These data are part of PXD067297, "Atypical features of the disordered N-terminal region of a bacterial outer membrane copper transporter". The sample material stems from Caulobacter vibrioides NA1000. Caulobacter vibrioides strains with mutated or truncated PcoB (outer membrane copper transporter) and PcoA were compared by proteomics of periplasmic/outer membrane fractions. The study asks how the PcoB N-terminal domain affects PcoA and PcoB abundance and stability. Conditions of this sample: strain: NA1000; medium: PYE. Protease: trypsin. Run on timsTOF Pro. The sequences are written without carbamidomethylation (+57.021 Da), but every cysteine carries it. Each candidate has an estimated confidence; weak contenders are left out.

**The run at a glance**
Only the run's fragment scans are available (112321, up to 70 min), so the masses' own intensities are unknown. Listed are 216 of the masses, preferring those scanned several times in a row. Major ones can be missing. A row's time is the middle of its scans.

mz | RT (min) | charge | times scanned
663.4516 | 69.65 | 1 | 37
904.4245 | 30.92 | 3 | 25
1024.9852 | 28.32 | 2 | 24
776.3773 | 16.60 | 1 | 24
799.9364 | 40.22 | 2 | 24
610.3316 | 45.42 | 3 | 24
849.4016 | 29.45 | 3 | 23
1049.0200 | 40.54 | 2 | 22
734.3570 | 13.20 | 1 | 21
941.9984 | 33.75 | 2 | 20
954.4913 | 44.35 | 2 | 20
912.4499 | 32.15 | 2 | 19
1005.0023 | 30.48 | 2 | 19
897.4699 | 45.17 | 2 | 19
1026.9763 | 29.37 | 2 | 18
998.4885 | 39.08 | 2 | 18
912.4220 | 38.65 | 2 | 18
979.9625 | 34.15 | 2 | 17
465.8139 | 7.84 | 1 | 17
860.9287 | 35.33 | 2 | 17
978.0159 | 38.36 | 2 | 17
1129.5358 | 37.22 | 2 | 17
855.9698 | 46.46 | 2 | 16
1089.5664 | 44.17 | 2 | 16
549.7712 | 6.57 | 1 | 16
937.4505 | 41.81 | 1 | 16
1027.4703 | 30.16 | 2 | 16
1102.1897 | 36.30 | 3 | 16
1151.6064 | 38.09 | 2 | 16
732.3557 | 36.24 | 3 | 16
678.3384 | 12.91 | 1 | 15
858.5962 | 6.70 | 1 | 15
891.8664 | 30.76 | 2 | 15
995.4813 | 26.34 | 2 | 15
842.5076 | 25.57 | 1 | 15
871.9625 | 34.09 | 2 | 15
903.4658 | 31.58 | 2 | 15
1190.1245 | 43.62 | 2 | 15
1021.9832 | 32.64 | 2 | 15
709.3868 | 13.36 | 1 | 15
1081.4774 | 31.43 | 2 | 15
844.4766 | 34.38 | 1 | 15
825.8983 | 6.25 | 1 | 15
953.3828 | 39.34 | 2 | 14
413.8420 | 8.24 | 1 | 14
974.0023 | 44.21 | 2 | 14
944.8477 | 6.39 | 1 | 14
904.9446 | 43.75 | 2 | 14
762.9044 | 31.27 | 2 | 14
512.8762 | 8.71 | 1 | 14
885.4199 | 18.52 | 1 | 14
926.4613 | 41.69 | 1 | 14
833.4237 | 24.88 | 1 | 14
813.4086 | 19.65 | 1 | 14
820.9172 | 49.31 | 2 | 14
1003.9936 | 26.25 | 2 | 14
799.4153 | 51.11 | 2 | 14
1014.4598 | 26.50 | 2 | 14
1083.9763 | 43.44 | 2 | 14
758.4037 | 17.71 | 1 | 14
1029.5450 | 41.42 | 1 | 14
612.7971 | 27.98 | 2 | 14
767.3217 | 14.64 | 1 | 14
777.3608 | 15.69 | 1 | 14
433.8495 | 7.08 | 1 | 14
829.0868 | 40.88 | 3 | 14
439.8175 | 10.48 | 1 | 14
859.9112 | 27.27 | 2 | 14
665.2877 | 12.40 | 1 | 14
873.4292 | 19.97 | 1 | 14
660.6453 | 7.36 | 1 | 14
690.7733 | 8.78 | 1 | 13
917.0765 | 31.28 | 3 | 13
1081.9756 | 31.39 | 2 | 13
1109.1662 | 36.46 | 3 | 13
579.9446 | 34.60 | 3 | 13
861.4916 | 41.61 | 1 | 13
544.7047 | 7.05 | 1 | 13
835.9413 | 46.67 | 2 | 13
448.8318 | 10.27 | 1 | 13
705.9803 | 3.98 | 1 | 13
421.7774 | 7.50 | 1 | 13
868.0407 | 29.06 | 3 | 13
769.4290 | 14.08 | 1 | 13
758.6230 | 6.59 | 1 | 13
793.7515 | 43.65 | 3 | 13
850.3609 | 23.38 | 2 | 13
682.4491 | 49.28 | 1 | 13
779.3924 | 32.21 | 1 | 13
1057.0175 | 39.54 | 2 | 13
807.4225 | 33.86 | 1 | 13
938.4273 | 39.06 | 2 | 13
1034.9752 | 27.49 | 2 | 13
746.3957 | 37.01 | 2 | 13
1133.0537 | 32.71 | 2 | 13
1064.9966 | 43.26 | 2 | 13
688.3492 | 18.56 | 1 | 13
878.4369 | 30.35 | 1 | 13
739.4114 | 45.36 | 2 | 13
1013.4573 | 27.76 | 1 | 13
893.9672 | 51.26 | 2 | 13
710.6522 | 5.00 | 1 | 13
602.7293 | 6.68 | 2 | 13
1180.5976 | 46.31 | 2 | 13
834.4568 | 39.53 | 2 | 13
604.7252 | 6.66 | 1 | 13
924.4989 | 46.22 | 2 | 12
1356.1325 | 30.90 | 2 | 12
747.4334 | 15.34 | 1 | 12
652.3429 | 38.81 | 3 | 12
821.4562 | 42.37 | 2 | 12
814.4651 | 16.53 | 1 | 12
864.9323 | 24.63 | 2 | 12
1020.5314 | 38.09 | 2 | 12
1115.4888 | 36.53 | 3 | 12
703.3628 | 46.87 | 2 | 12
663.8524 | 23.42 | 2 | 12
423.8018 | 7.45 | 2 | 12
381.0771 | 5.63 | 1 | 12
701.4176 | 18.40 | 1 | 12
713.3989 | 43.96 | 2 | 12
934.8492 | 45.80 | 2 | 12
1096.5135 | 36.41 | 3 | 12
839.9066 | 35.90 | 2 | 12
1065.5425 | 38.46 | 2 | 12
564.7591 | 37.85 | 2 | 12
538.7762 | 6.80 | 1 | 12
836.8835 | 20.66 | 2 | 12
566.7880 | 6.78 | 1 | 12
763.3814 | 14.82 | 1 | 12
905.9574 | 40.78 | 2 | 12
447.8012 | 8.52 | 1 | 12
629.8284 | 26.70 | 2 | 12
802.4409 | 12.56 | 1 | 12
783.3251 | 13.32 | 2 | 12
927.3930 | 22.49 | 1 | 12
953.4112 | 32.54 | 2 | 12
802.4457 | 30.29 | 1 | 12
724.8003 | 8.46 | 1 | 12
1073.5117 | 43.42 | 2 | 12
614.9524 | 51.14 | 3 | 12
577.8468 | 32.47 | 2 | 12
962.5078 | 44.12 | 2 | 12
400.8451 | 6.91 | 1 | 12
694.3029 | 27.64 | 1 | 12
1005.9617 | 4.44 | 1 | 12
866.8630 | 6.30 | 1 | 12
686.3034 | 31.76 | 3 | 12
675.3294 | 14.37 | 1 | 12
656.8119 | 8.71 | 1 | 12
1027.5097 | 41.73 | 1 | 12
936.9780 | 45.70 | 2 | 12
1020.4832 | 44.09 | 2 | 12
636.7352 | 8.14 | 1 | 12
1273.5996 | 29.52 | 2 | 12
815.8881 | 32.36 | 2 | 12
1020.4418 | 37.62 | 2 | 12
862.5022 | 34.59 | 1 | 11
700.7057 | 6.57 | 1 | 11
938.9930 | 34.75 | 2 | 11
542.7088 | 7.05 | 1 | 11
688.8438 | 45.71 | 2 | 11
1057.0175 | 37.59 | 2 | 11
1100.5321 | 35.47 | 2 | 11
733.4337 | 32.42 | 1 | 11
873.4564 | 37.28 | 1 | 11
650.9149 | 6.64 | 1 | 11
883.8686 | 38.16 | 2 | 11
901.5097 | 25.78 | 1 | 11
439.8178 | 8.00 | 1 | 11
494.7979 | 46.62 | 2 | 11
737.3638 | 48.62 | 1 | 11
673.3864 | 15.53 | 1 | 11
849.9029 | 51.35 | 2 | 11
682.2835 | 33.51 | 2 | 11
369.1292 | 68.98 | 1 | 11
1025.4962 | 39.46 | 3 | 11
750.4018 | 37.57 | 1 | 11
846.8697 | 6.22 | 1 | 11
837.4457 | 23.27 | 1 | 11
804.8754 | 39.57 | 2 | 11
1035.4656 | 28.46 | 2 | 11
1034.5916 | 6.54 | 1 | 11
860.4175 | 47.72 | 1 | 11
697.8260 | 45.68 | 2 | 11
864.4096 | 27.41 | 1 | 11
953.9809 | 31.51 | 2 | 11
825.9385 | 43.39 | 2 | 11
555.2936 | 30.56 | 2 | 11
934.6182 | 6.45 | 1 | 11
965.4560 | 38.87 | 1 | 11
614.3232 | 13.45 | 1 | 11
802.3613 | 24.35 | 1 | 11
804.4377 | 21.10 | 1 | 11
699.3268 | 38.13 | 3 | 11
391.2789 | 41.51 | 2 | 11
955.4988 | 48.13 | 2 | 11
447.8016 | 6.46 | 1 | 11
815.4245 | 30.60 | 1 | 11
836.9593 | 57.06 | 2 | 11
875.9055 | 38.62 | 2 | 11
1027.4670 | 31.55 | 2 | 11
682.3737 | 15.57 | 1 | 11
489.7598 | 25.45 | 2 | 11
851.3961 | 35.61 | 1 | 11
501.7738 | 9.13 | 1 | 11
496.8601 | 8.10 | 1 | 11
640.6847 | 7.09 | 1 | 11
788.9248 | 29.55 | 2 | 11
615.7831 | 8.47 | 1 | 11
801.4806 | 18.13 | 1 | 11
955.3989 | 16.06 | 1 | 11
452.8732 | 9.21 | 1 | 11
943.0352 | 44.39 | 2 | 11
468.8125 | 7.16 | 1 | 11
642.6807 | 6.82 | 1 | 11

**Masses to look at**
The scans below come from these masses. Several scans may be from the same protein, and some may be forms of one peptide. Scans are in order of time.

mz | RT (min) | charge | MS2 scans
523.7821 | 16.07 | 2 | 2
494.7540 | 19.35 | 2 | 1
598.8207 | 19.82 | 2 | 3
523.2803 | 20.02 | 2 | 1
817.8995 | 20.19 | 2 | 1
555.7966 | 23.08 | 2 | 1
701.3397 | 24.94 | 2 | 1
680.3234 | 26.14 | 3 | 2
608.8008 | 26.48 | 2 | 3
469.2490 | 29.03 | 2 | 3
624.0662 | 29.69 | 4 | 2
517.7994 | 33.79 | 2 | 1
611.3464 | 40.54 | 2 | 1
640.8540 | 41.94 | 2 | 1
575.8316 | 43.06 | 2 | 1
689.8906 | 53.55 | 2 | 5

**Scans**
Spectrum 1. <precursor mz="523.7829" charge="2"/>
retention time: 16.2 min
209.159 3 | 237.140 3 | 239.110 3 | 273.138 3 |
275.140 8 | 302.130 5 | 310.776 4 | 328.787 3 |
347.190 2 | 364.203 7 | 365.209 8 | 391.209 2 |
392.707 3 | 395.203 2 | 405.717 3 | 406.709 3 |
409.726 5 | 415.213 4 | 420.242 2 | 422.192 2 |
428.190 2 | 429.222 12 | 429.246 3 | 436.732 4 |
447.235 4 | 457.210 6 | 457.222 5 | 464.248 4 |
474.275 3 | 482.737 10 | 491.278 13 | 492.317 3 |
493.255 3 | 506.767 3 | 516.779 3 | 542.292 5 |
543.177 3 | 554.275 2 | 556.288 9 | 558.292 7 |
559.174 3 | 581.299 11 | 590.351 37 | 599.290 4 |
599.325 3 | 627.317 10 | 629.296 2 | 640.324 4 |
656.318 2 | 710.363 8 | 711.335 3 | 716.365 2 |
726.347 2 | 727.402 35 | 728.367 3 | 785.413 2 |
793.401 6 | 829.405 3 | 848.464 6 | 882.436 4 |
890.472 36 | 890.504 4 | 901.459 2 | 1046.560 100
Fragment matches:
420.242 y4
491.278 y5 +A
590.351 y6 +V
727.402 y7 +H
364.203 y7++
890.472 y8 +Y
457.222 b4
556.288 b5 +V
627.317 b6 +A
728.367 b7 +T
829.405 b8 +T
415.213 b8++
237.140 y5-H2O++
436.732 y8-H2O++
710.363 b7-H2O
882.436 b9-H2O
429.222 a4
599.325 a6
1046.560 prec
Candidates, best first:
1) GVYHVATTAK 99%
Source protein: ARO8 family aminotransferase/HTH DNA-binding protein (CCNA_03215, A0A0H3CE95)

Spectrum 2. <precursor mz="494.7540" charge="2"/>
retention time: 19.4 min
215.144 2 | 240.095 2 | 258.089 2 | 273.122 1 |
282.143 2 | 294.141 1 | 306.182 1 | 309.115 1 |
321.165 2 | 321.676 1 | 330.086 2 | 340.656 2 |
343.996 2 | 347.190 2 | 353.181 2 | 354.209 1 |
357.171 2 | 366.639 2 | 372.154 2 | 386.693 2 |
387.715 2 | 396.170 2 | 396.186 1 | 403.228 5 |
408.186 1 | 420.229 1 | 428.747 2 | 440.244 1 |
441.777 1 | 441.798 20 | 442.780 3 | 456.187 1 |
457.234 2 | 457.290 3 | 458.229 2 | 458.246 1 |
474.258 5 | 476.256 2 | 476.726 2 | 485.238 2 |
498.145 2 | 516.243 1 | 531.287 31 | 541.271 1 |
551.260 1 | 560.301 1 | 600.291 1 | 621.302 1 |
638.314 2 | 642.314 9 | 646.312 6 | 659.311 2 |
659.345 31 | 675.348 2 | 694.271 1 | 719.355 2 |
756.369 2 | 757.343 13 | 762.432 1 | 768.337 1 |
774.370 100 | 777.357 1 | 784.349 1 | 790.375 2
Fragment matches:
403.228 y3 +LDR
531.287 y5 +GA
659.345 y6 +Q
774.370 y7 +D
273.122 y2-NH3
457.234 y4-NH3
642.314 y6-NH3
757.343 y7-NH3
Candidates, best first:
1) TIDQGALDR 99%
Source protein: DNA-binding transcriptional regulator NtrC (ntrC, A0A0H3C8A1)

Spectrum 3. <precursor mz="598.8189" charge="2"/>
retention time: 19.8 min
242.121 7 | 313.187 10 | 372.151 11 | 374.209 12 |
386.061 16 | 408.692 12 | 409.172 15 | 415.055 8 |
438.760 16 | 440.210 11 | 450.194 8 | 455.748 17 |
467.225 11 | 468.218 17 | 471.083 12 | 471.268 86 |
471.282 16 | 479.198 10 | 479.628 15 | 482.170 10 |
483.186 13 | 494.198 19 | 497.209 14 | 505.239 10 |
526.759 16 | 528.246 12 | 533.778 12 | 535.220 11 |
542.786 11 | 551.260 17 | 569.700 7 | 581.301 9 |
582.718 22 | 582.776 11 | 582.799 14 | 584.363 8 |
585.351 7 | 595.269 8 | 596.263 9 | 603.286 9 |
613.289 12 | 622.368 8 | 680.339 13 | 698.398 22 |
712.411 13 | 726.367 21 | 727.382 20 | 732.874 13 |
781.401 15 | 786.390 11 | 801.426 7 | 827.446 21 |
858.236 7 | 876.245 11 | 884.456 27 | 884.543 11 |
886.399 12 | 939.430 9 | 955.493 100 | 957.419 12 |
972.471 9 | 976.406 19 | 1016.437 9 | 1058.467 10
Fragment matches:
374.209 y3 +AQR
471.268 y4 +P
712.411 y6 +QI
827.446 y7 +D
884.456 y8 +G
955.493 y9 +A
313.187 b3 +LQA
613.289 b6 +GDQ
726.367 b7 +I
533.778 y10-NH3++
467.225 b5-H2O
468.218 b5-NH3
596.263 b6-NH3
372.151 QAGD internal
Candidates, best first:
1) LQAGDQIPAQR 99%
Source protein: ARO8 family aminotransferase/HTH DNA-binding protein (CCNA_03215, A0A0H3CE95)

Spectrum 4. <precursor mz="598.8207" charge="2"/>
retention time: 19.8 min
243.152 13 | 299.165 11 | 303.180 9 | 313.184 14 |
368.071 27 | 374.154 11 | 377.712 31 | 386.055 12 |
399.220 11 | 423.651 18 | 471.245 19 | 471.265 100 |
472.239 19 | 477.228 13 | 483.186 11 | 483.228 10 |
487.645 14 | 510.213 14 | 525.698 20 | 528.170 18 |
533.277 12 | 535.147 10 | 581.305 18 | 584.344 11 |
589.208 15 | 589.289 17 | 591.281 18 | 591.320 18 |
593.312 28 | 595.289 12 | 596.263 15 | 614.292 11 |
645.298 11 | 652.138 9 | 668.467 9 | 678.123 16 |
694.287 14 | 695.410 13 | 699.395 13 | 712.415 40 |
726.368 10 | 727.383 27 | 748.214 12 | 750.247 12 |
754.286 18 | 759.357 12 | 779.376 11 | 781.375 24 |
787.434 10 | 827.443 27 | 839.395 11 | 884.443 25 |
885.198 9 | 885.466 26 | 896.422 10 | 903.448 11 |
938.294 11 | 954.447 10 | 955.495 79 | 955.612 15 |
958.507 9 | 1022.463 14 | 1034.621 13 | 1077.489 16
Same precursor as scan 3 and at about the same time. Shared peaks include scan 3's b3, b7, y4, y6, y7, y8 and y9.
Fragment matches:
303.180 y2 +QR
471.265 y4 +PA
584.344 y5 +I
712.415 y6 +Q
827.443 y7 +D
884.443 y8 +G
955.495 y9 +A
313.184 b3 +LQA
726.368 b7
533.277 y10-H2O++
595.289 b6-H2O
596.263 b6-NH3
Candidates, best first:
1) LQAGDQIPAQR 99%
Source protein: ARO8 family aminotransferase/HTH DNA-binding protein (CCNA_03215, A0A0H3CE95)

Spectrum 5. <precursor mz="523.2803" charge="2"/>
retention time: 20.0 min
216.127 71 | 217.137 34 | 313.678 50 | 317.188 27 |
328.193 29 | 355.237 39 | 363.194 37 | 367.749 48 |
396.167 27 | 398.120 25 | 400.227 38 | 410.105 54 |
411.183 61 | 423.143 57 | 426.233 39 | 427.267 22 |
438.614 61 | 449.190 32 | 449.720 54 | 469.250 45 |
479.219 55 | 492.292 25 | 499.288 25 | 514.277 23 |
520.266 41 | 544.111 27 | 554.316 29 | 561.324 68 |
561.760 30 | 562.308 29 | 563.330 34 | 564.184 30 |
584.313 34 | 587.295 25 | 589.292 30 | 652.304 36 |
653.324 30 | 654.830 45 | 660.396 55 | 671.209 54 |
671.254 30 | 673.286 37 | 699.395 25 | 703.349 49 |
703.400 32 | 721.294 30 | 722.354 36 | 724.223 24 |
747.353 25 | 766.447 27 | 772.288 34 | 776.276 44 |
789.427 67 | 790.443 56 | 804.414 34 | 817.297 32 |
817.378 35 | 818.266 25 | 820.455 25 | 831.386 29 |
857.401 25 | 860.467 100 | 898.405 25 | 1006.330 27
Fragment matches:
363.194 y3 +SKE
561.324 y5 +VV
660.396 y6 +V
789.427 y7 +E
860.467 y8 +A
584.313 b7
514.277 prec-H2O++
Candidates, best first:
1) GGAAEVVVSKE 99%
Source protein: Ribosome hibernation promoting factor (hpf, A0A0H3CE34)

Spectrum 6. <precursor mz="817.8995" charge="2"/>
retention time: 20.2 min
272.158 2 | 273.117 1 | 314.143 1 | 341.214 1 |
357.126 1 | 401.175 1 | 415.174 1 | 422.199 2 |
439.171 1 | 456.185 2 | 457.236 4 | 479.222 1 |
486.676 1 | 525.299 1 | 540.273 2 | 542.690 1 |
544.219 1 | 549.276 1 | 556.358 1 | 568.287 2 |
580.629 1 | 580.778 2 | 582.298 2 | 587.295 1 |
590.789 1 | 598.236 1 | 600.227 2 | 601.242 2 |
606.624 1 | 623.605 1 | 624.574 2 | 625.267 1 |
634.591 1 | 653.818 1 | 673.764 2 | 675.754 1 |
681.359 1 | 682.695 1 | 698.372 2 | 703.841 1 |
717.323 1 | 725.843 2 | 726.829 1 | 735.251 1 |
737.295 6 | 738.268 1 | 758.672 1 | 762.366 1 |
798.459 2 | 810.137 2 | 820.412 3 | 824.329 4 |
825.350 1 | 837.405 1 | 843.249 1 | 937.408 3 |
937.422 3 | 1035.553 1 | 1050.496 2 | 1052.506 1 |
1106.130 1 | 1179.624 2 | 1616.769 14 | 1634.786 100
Fragment matches:
456.185 y5
600.227 y7 +GS
737.295 y8 +H
824.329 y9 +S
937.408 y10 +I
1050.496 y11 +L
653.818 y13++ +QQ
725.843 y15++ +SG
272.158 b3 +LAS
457.236 b5 +GQ
698.372 b7 +QL
1035.553 b10 +ISH
1179.624 b12 +GS
580.778 y12-H2O++
717.323 y15-NH3++
681.359 b7-NH3
1634.786 prec
Candidates, best first:
1) LASGQQLISHGSGGDAH 99%
Source protein: Ribosome hibernation promoting factor (hpf, A0A0H3CE34)

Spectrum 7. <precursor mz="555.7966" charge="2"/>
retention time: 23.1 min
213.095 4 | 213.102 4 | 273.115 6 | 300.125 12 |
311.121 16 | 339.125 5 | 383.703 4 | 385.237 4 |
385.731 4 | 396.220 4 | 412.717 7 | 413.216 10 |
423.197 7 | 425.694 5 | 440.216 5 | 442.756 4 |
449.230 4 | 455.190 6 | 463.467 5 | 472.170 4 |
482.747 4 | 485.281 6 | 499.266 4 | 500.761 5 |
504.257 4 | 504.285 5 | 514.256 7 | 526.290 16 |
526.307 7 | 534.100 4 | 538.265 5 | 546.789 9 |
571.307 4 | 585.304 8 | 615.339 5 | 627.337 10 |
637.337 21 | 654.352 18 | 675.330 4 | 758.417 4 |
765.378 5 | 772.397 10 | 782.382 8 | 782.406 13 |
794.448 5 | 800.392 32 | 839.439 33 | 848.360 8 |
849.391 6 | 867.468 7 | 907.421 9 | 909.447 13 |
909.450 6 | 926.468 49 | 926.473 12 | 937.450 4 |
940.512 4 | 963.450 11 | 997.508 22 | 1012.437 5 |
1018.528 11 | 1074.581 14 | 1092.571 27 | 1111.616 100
Against scan 6, the neutral mass is about 524.21 Da lighter. Shifted by that mass: scan 6's y8 to 213.095 (y2 here), y9 to 300.125 (y3 here), y11 to 526.290 (y5 here).
Fragment matches:
213.095 y2 +HG
300.125 y3 +S
413.216 y4 +I
526.290 y5 +L
654.352 y6 +Q
782.406 y7 +Q
839.439 y8 +G
926.468 y9 +S
997.508 y10 +A
499.266 y10++
585.304 b6
637.337 y6-NH3
765.378 y7-NH3
909.447 y9-NH3
440.216 b5-NH3
794.448 b8-NH3
1018.528 b10-NH3
546.789 prec-H2O++
Candidates, best first:
1) LASGQQLISHG 99%
Source protein: Ribosome hibernation promoting factor (hpf, A0A0H3CE34)

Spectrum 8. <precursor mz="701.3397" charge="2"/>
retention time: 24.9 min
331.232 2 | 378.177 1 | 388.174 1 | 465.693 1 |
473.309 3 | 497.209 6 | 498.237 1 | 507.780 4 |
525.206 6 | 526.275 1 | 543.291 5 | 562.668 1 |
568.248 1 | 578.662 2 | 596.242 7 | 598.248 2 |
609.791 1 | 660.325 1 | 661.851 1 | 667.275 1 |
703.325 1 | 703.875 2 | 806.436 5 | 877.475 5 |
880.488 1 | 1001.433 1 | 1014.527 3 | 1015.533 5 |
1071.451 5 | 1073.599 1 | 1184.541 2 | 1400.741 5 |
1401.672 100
Fragment matches:
331.232 y3 +LAK
473.309 y5 +AA
806.436 y8 +AFD
877.475 y9 +A
1014.527 y10 +H
507.780 y10++
543.291 y11++ +A
525.206 b6
596.242 b7 +A
667.275 b8 +A
1071.451 b12
1184.541 b13 +L
497.209 a6
568.248 a7
1401.672 prec
Candidates, best first:
1) SGGDAHAAFDAALAK 99%
Source protein: Ribosome hibernation promoting factor (hpf, A0A0H3CE34)

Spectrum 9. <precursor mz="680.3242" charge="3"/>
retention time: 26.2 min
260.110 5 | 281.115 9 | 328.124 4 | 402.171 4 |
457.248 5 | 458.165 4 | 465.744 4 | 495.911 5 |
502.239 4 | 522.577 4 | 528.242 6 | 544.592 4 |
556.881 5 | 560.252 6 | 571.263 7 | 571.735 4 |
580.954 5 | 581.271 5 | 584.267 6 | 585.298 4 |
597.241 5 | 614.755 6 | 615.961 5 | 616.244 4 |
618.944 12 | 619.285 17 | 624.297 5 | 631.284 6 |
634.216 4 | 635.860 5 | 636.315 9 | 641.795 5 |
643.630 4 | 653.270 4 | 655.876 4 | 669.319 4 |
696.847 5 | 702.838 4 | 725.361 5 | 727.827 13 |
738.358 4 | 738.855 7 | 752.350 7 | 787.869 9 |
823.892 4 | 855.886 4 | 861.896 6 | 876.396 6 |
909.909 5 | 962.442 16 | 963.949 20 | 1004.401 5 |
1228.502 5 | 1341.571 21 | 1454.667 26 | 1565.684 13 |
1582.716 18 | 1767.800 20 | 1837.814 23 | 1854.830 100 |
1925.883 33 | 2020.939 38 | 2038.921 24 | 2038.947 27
Compared with scan 6, this peptide measures about 404.17 Da heavier. Shifted by that mass, divided by the ion's charge: that scan's y7 to 1004.401 (y11 here), y9 to 1228.502 (y13 here), y10 to 1341.571 (y14 here), y11 to 1454.667 (y15 here), y13++ to 855.886 (y17++ here).
Fragment matches:
281.115 y2 +FD
560.252 y5 +HAA
631.284 y6 +A
402.171 y8++ +GD
1004.401 y11 +GSG
1228.502 y13 +SH
614.755 y13++
1341.571 y14 +I
1454.667 y15 +L
727.827 y15++
1582.716 y16 +Q
855.886 y17++ +Q
1767.800 y18 +G
1854.830 y19 +S
1925.883 y20 +A
457.248 b5
585.298 b6 +Q
1565.684 y16-NH3
1837.814 y19-NH3
2038.947 prec
Candidates, best first:
1) LASGQQLISHGSGGDAHAAFD 99%
Source protein: Ribosome hibernation promoting factor (hpf, A0A0H3CE34)

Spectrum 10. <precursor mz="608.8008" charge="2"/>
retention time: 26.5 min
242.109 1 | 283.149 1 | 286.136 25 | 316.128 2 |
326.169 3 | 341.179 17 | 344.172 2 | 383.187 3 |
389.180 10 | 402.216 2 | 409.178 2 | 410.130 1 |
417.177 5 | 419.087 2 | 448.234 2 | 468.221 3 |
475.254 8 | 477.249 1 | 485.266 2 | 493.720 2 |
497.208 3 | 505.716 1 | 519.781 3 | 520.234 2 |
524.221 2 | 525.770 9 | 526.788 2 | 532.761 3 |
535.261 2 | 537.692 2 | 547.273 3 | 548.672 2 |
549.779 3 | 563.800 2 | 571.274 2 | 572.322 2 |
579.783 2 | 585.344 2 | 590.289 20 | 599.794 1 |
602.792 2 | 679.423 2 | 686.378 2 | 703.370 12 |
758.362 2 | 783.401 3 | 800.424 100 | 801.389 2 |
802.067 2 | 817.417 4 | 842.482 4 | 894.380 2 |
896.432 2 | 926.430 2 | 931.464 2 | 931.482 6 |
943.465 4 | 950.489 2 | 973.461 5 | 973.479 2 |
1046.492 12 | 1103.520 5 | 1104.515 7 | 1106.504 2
Fragment matches:
475.254 y4
590.289 y5 +D
703.370 y6 +L
800.424 y7 +P
931.464 y8 +M
1046.492 y9 +D
1103.520 y10 +G
286.136 b3 +IGD
417.177 b4 +M
783.401 y7-NH3
599.794 prec-H2O++
326.169 PLD internal
Candidates, best first:
1) IGDMPLDAQTR 99%
Source protein: DNA-binding transcriptional regulator NtrC (ntrC, A0A0H3C8A1)

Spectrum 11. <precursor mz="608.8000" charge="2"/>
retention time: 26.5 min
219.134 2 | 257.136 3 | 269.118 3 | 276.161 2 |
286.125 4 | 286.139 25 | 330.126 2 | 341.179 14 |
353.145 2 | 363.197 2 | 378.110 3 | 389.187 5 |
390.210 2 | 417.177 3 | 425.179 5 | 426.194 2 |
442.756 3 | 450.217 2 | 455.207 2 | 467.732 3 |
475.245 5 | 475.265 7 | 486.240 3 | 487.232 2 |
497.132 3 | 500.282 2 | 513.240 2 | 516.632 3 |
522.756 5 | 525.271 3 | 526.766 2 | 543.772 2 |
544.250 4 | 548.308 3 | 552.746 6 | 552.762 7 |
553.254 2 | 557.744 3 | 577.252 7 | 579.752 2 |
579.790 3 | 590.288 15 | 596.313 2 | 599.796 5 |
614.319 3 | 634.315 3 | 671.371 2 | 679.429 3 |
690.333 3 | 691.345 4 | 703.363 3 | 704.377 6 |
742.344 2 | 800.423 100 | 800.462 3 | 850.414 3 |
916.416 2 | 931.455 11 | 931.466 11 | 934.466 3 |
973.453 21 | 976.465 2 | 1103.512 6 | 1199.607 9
The same precursor as scan 10 and at about the same time. The peaks in common include scan 10's b3, b4, y4, y5, y6, y7, y8 and y10.
Fragment matches:
276.161 y2 +TR
475.265 y4 +AQ
590.288 y5 +D
703.363 y6 +L
800.423 y7 +P
931.466 y8 +M
1103.512 y10 +GD
286.139 b3 +IGD
417.177 b4 +M
742.344 b7 +PLD
389.187 a4
599.796 prec-H2O++
Candidates, best first:
1) IGDMPLDAQTR 99%
Source protein: DNA-binding transcriptional regulator NtrC (ntrC, A0A0H3C8A1)

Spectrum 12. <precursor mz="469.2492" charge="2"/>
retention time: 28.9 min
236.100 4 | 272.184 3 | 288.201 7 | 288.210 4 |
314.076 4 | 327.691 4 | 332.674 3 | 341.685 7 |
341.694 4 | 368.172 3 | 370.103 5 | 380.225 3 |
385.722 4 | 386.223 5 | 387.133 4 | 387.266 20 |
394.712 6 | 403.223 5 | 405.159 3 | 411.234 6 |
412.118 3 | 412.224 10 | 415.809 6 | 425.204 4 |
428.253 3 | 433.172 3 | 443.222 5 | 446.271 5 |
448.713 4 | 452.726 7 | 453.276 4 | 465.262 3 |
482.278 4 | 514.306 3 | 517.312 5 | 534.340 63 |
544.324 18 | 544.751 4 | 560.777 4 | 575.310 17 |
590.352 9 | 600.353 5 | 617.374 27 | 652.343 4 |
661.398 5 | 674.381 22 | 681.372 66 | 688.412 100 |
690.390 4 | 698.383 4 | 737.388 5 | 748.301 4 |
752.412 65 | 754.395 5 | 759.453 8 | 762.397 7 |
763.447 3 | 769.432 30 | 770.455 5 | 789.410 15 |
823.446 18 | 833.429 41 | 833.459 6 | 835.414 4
Fragment matches:
288.201 y2 +LR
387.266 y3 +V
534.340 y4 +F
681.372 y5 +M[Oxidation]
752.412 y6 +A
823.446 y7 +A
412.224 y7++
517.312 y4-NH3
617.374 y5-CH4SO
332.674 y5-NH3++
688.412 y6-CH4SO
380.225 y7-CH4SO++
387.133 b4-NH3
Candidates, best first:
1) NAAM[Oxidation]FVLR 99%
Source protein: Ribosome hibernation promoting factor (hpf, A0A0H3CE34)

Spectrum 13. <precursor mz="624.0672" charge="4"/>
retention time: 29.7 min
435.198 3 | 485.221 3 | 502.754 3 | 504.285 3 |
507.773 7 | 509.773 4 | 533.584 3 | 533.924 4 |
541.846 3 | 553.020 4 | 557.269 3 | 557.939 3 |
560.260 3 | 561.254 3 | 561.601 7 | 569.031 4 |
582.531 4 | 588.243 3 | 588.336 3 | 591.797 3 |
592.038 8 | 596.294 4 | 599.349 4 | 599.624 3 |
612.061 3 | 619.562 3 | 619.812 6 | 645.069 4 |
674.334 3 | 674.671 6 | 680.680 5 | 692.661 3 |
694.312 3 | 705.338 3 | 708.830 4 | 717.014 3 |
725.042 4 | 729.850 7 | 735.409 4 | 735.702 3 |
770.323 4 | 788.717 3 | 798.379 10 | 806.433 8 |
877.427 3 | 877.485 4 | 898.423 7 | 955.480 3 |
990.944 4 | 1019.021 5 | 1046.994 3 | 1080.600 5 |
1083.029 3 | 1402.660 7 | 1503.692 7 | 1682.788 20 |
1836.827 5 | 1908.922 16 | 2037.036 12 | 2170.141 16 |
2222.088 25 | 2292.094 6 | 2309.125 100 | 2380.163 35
Compared with scan 9, the neutral mass is about 454.29 Da heavier. Moved by the same mass, divided by the ion's charge: scan 9's y2 to 735.409 (y7 here), y13 to 1682.788 (y18 here), y15 to 1908.922 (y20 here), y16 to 2037.036 (y21 here), y17++ to 1083.029 (y22++ here).
Fragment matches:
588.336 y6
735.409 y7 +F
806.433 y8 +A
877.485 y9 +A
507.773 y10++ +H
729.850 y16++
798.379 y17++ +H
1682.788 y18 +S
561.601 y18+++
898.423 y19++ +I
1908.922 y20 +L
2037.036 y21 +Q
1019.021 y21++
1083.029 y22++ +Q
2222.088 y23 +G
2309.125 y24 +S
2380.163 y25 +A
591.797 y12-H2O++
2292.094 y24-NH3
509.773 b10-NH3++
619.562 prec-H2O++++
619.812 prec-NH3++++
Candidates, best first:
1) LASGQQLISHGSGGDAHAAFDAALAK 99%
Source protein: Ribosome hibernation promoting factor (hpf, A0A0H3CE34)

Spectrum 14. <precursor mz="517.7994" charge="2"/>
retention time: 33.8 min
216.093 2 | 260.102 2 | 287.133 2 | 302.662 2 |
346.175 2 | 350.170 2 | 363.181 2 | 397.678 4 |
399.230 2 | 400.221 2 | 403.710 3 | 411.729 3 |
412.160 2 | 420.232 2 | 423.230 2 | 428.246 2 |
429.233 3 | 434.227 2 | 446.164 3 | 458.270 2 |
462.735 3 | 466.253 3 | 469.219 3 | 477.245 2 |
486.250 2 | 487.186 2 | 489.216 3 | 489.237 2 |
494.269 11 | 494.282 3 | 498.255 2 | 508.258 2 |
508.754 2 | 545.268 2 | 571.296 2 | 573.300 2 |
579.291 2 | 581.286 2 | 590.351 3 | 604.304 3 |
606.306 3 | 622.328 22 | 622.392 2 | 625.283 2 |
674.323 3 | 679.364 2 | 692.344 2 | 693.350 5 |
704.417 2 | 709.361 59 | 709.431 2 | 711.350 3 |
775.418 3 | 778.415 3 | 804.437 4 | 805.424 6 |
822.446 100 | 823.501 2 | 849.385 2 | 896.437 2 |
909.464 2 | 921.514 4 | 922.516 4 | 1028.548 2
Fragment matches:
423.230 y3 +FTR
494.269 y4 +A
622.328 y5 +Q
709.361 y6 +S
822.446 y7 +L
411.729 y7++
921.514 y8 +V
477.245 y4-NH3
302.662 y5-H2O++
692.344 y6-NH3
346.175 y6-H2O++
804.437 y7-H2O
805.424 y7-NH3
287.133 SQA internal
400.221 LSQA internal
922.516 y8 isotope
Candidates, best first:
1) LVLSQAFTR 99%
Source protein: DNA-binding transcriptional regulator NtrC (ntrC, A0A0H3C8A1)

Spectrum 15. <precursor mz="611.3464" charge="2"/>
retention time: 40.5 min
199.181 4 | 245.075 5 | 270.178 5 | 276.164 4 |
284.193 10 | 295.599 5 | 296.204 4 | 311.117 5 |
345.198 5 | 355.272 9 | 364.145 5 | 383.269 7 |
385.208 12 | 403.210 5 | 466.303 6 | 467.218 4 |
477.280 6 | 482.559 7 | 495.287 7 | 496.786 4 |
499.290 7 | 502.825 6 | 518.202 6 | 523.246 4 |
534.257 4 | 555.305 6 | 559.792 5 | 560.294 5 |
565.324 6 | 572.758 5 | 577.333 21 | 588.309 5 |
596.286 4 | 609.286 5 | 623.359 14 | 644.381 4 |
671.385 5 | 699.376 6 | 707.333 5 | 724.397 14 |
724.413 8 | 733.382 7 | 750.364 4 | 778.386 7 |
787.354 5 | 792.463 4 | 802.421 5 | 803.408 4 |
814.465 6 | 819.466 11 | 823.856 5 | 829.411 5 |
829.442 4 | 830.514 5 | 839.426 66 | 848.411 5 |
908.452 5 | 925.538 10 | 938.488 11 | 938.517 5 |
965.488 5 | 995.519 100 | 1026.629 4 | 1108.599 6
Fragment matches:
276.164 y2 +TR
577.333 y5 +TTV
724.397 y6 +F
839.426 y7 +D
938.488 y8 +V
995.519 y9 +G
1108.599 y10 +I
284.193 b3 +LIG
383.269 b4 +V
560.294 y5-NH3
829.442 b8-H2O
199.181 a2
355.272 a4
385.208 IGVD internal
Candidates, best first:
1) LIGVDFTTVTR 99%
Source protein: ARO8 family aminotransferase/HTH DNA-binding protein (CCNA_03215, A0A0H3CE95)

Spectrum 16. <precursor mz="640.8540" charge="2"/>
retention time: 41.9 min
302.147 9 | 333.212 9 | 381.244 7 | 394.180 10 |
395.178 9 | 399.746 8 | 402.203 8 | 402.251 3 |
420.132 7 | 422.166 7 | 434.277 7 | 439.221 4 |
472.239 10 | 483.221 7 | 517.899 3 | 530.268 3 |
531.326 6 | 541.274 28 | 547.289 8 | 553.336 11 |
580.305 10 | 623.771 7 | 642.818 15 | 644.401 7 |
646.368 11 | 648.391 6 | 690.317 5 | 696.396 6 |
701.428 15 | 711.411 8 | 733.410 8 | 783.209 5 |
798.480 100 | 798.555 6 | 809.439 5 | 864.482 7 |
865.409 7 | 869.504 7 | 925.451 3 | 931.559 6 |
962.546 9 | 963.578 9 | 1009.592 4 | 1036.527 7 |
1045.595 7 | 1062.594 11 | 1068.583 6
Fragment matches:
531.326 y5
644.401 y6 +L
701.428 y7 +G
798.480 y8 +P
399.746 y8++
1062.594 y10 +TY
483.221 b4
302.147 b3-H2O
553.336 PGLLAT internal
Candidates, best first:
1) AFTYPGLLATAR 85%
Source protein: ARO8 family aminotransferase/HTH DNA-binding protein (CCNA_03215, A0A0H3CE95)

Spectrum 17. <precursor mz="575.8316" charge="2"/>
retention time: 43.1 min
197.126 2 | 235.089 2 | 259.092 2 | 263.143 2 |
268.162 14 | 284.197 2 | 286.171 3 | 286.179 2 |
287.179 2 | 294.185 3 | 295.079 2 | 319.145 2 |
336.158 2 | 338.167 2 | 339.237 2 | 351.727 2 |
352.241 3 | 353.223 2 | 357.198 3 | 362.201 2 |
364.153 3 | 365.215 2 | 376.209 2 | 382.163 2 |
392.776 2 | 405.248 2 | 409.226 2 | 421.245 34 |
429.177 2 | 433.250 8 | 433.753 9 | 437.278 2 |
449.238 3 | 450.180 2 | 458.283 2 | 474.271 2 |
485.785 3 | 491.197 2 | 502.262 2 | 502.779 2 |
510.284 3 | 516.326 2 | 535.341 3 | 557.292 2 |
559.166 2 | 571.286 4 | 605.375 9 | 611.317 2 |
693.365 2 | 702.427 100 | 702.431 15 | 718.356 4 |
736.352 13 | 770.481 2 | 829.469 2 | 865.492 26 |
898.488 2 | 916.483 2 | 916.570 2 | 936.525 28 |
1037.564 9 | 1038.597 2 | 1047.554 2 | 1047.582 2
Fragment matches:
605.375 y5
702.431 y6 +P
865.492 y7 +Y
433.250 y7++
936.525 y8 +A
1037.564 y9 +T
286.179 b3 +LTA
449.238 b4 +Y
829.469 b8
516.326 y4-H2O
510.284 y9-H2O++
197.126 b2-H2O
268.162 b3-H2O
421.245 a4
284.197 AIV internal
Candidates, best first:
1) LTAYPAIVFR 99%
Source protein: Ribosome hibernation promoting factor (hpf, A0A0H3CE34)

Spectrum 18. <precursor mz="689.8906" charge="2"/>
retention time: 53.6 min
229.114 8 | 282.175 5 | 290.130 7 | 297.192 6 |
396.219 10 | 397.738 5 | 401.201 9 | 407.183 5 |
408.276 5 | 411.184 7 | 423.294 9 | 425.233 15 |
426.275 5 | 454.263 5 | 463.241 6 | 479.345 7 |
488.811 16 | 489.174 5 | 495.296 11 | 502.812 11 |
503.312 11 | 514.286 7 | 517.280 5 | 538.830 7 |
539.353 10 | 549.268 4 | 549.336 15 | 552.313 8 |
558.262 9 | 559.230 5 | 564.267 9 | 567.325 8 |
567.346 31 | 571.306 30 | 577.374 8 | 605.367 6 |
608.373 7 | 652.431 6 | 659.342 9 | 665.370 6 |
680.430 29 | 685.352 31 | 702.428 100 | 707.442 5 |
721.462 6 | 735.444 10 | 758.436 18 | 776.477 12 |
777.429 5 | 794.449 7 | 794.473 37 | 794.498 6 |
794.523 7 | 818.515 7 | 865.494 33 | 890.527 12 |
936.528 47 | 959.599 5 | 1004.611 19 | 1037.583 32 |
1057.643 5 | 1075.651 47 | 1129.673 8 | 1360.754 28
Compared with scan 17, the neutral mass is about 228.12 Da heavier. The peaks in common include that scan's y5, y6, y7, y8 and y9. Moved by the same mass: scan 17's b3 to 514.286 (b5 here).
Fragment matches:
605.367 y5
702.428 y6 +P
865.494 y7 +Y
936.528 y8 +A
1037.583 y9 +T
229.114 b2 +LD
514.286 b5 +LTA
567.325 y10-NH3++
425.233 b4-H2O
659.342 b6-H2O
401.201 DLTA internal
Candidates, best first:
1) LDLTAYPAIVFR 99%
Source protein: Ribosome hibernation promoting factor (hpf, A0A0H3CE34)

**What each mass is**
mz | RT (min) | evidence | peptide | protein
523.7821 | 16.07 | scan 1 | GVYHVATTAK | ARO8 family aminotransferase/HTH DNA-binding protein (A0A0H3CE95)
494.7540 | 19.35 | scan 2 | TIDQGALDR | ntrC
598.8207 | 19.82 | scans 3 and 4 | LQAGDQIPAQR | ARO8 family aminotransferase/HTH DNA-binding protein (A0A0H3CE95)
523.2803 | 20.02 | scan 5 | GGAAEVVVSKE | hpf
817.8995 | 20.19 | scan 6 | LASGQQLISHGSGGDAH | hpf
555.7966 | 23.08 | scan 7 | LASGQQLISHG | hpf
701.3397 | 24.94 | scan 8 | SGGDAHAAFDAALAK | hpf
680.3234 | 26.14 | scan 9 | LASGQQLISHGSGGDAHAAFD | hpf
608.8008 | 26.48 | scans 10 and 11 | IGDMPLDAQTR | ntrC
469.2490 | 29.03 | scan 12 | NAAM[Oxidation]FVLR | hpf
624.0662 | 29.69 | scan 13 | LASGQQLISHGSGGDAHAAFDAALAK | hpf
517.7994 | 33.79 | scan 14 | LVLSQAFTR | ntrC
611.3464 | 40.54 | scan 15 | LIGVDFTTVTR | ARO8 family aminotransferase/HTH DNA-binding protein (A0A0H3CE95)
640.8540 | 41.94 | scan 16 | AFTYPGLLATAR | ARO8 family aminotransferase/HTH DNA-binding protein (A0A0H3CE95)
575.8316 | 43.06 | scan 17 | LTAYPAIVFR | hpf
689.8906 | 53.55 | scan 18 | LDLTAYPAIVFR | hpf

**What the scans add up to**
- Scans 1, 3, 4, 15 and 16: 4 peptides of ARO8 family aminotransferase/HTH DNA-binding protein (CCNA_03215, A0A0H3CE95). These scans cover residues 65-75, 80-90, 218-229 and 319-328 of its 471 residues.
- Scans 2, 10, 11 and 14: 3 peptides of DNA-binding transcriptional regulator NtrC (ntrC, A0A0H3C8A1). These scans cover residues 19-27, 237-247 and 333-341 of its 473 residues.
- Scans 5, 6, 7, 8, 9, 12, 13, 17 and 18: 9 peptides of Ribosome hibernation promoting factor (hpf, A0A0H3CE34). These scans cover residues 35-45, 57-82, 108-115 and 161-172 of its 208 residues.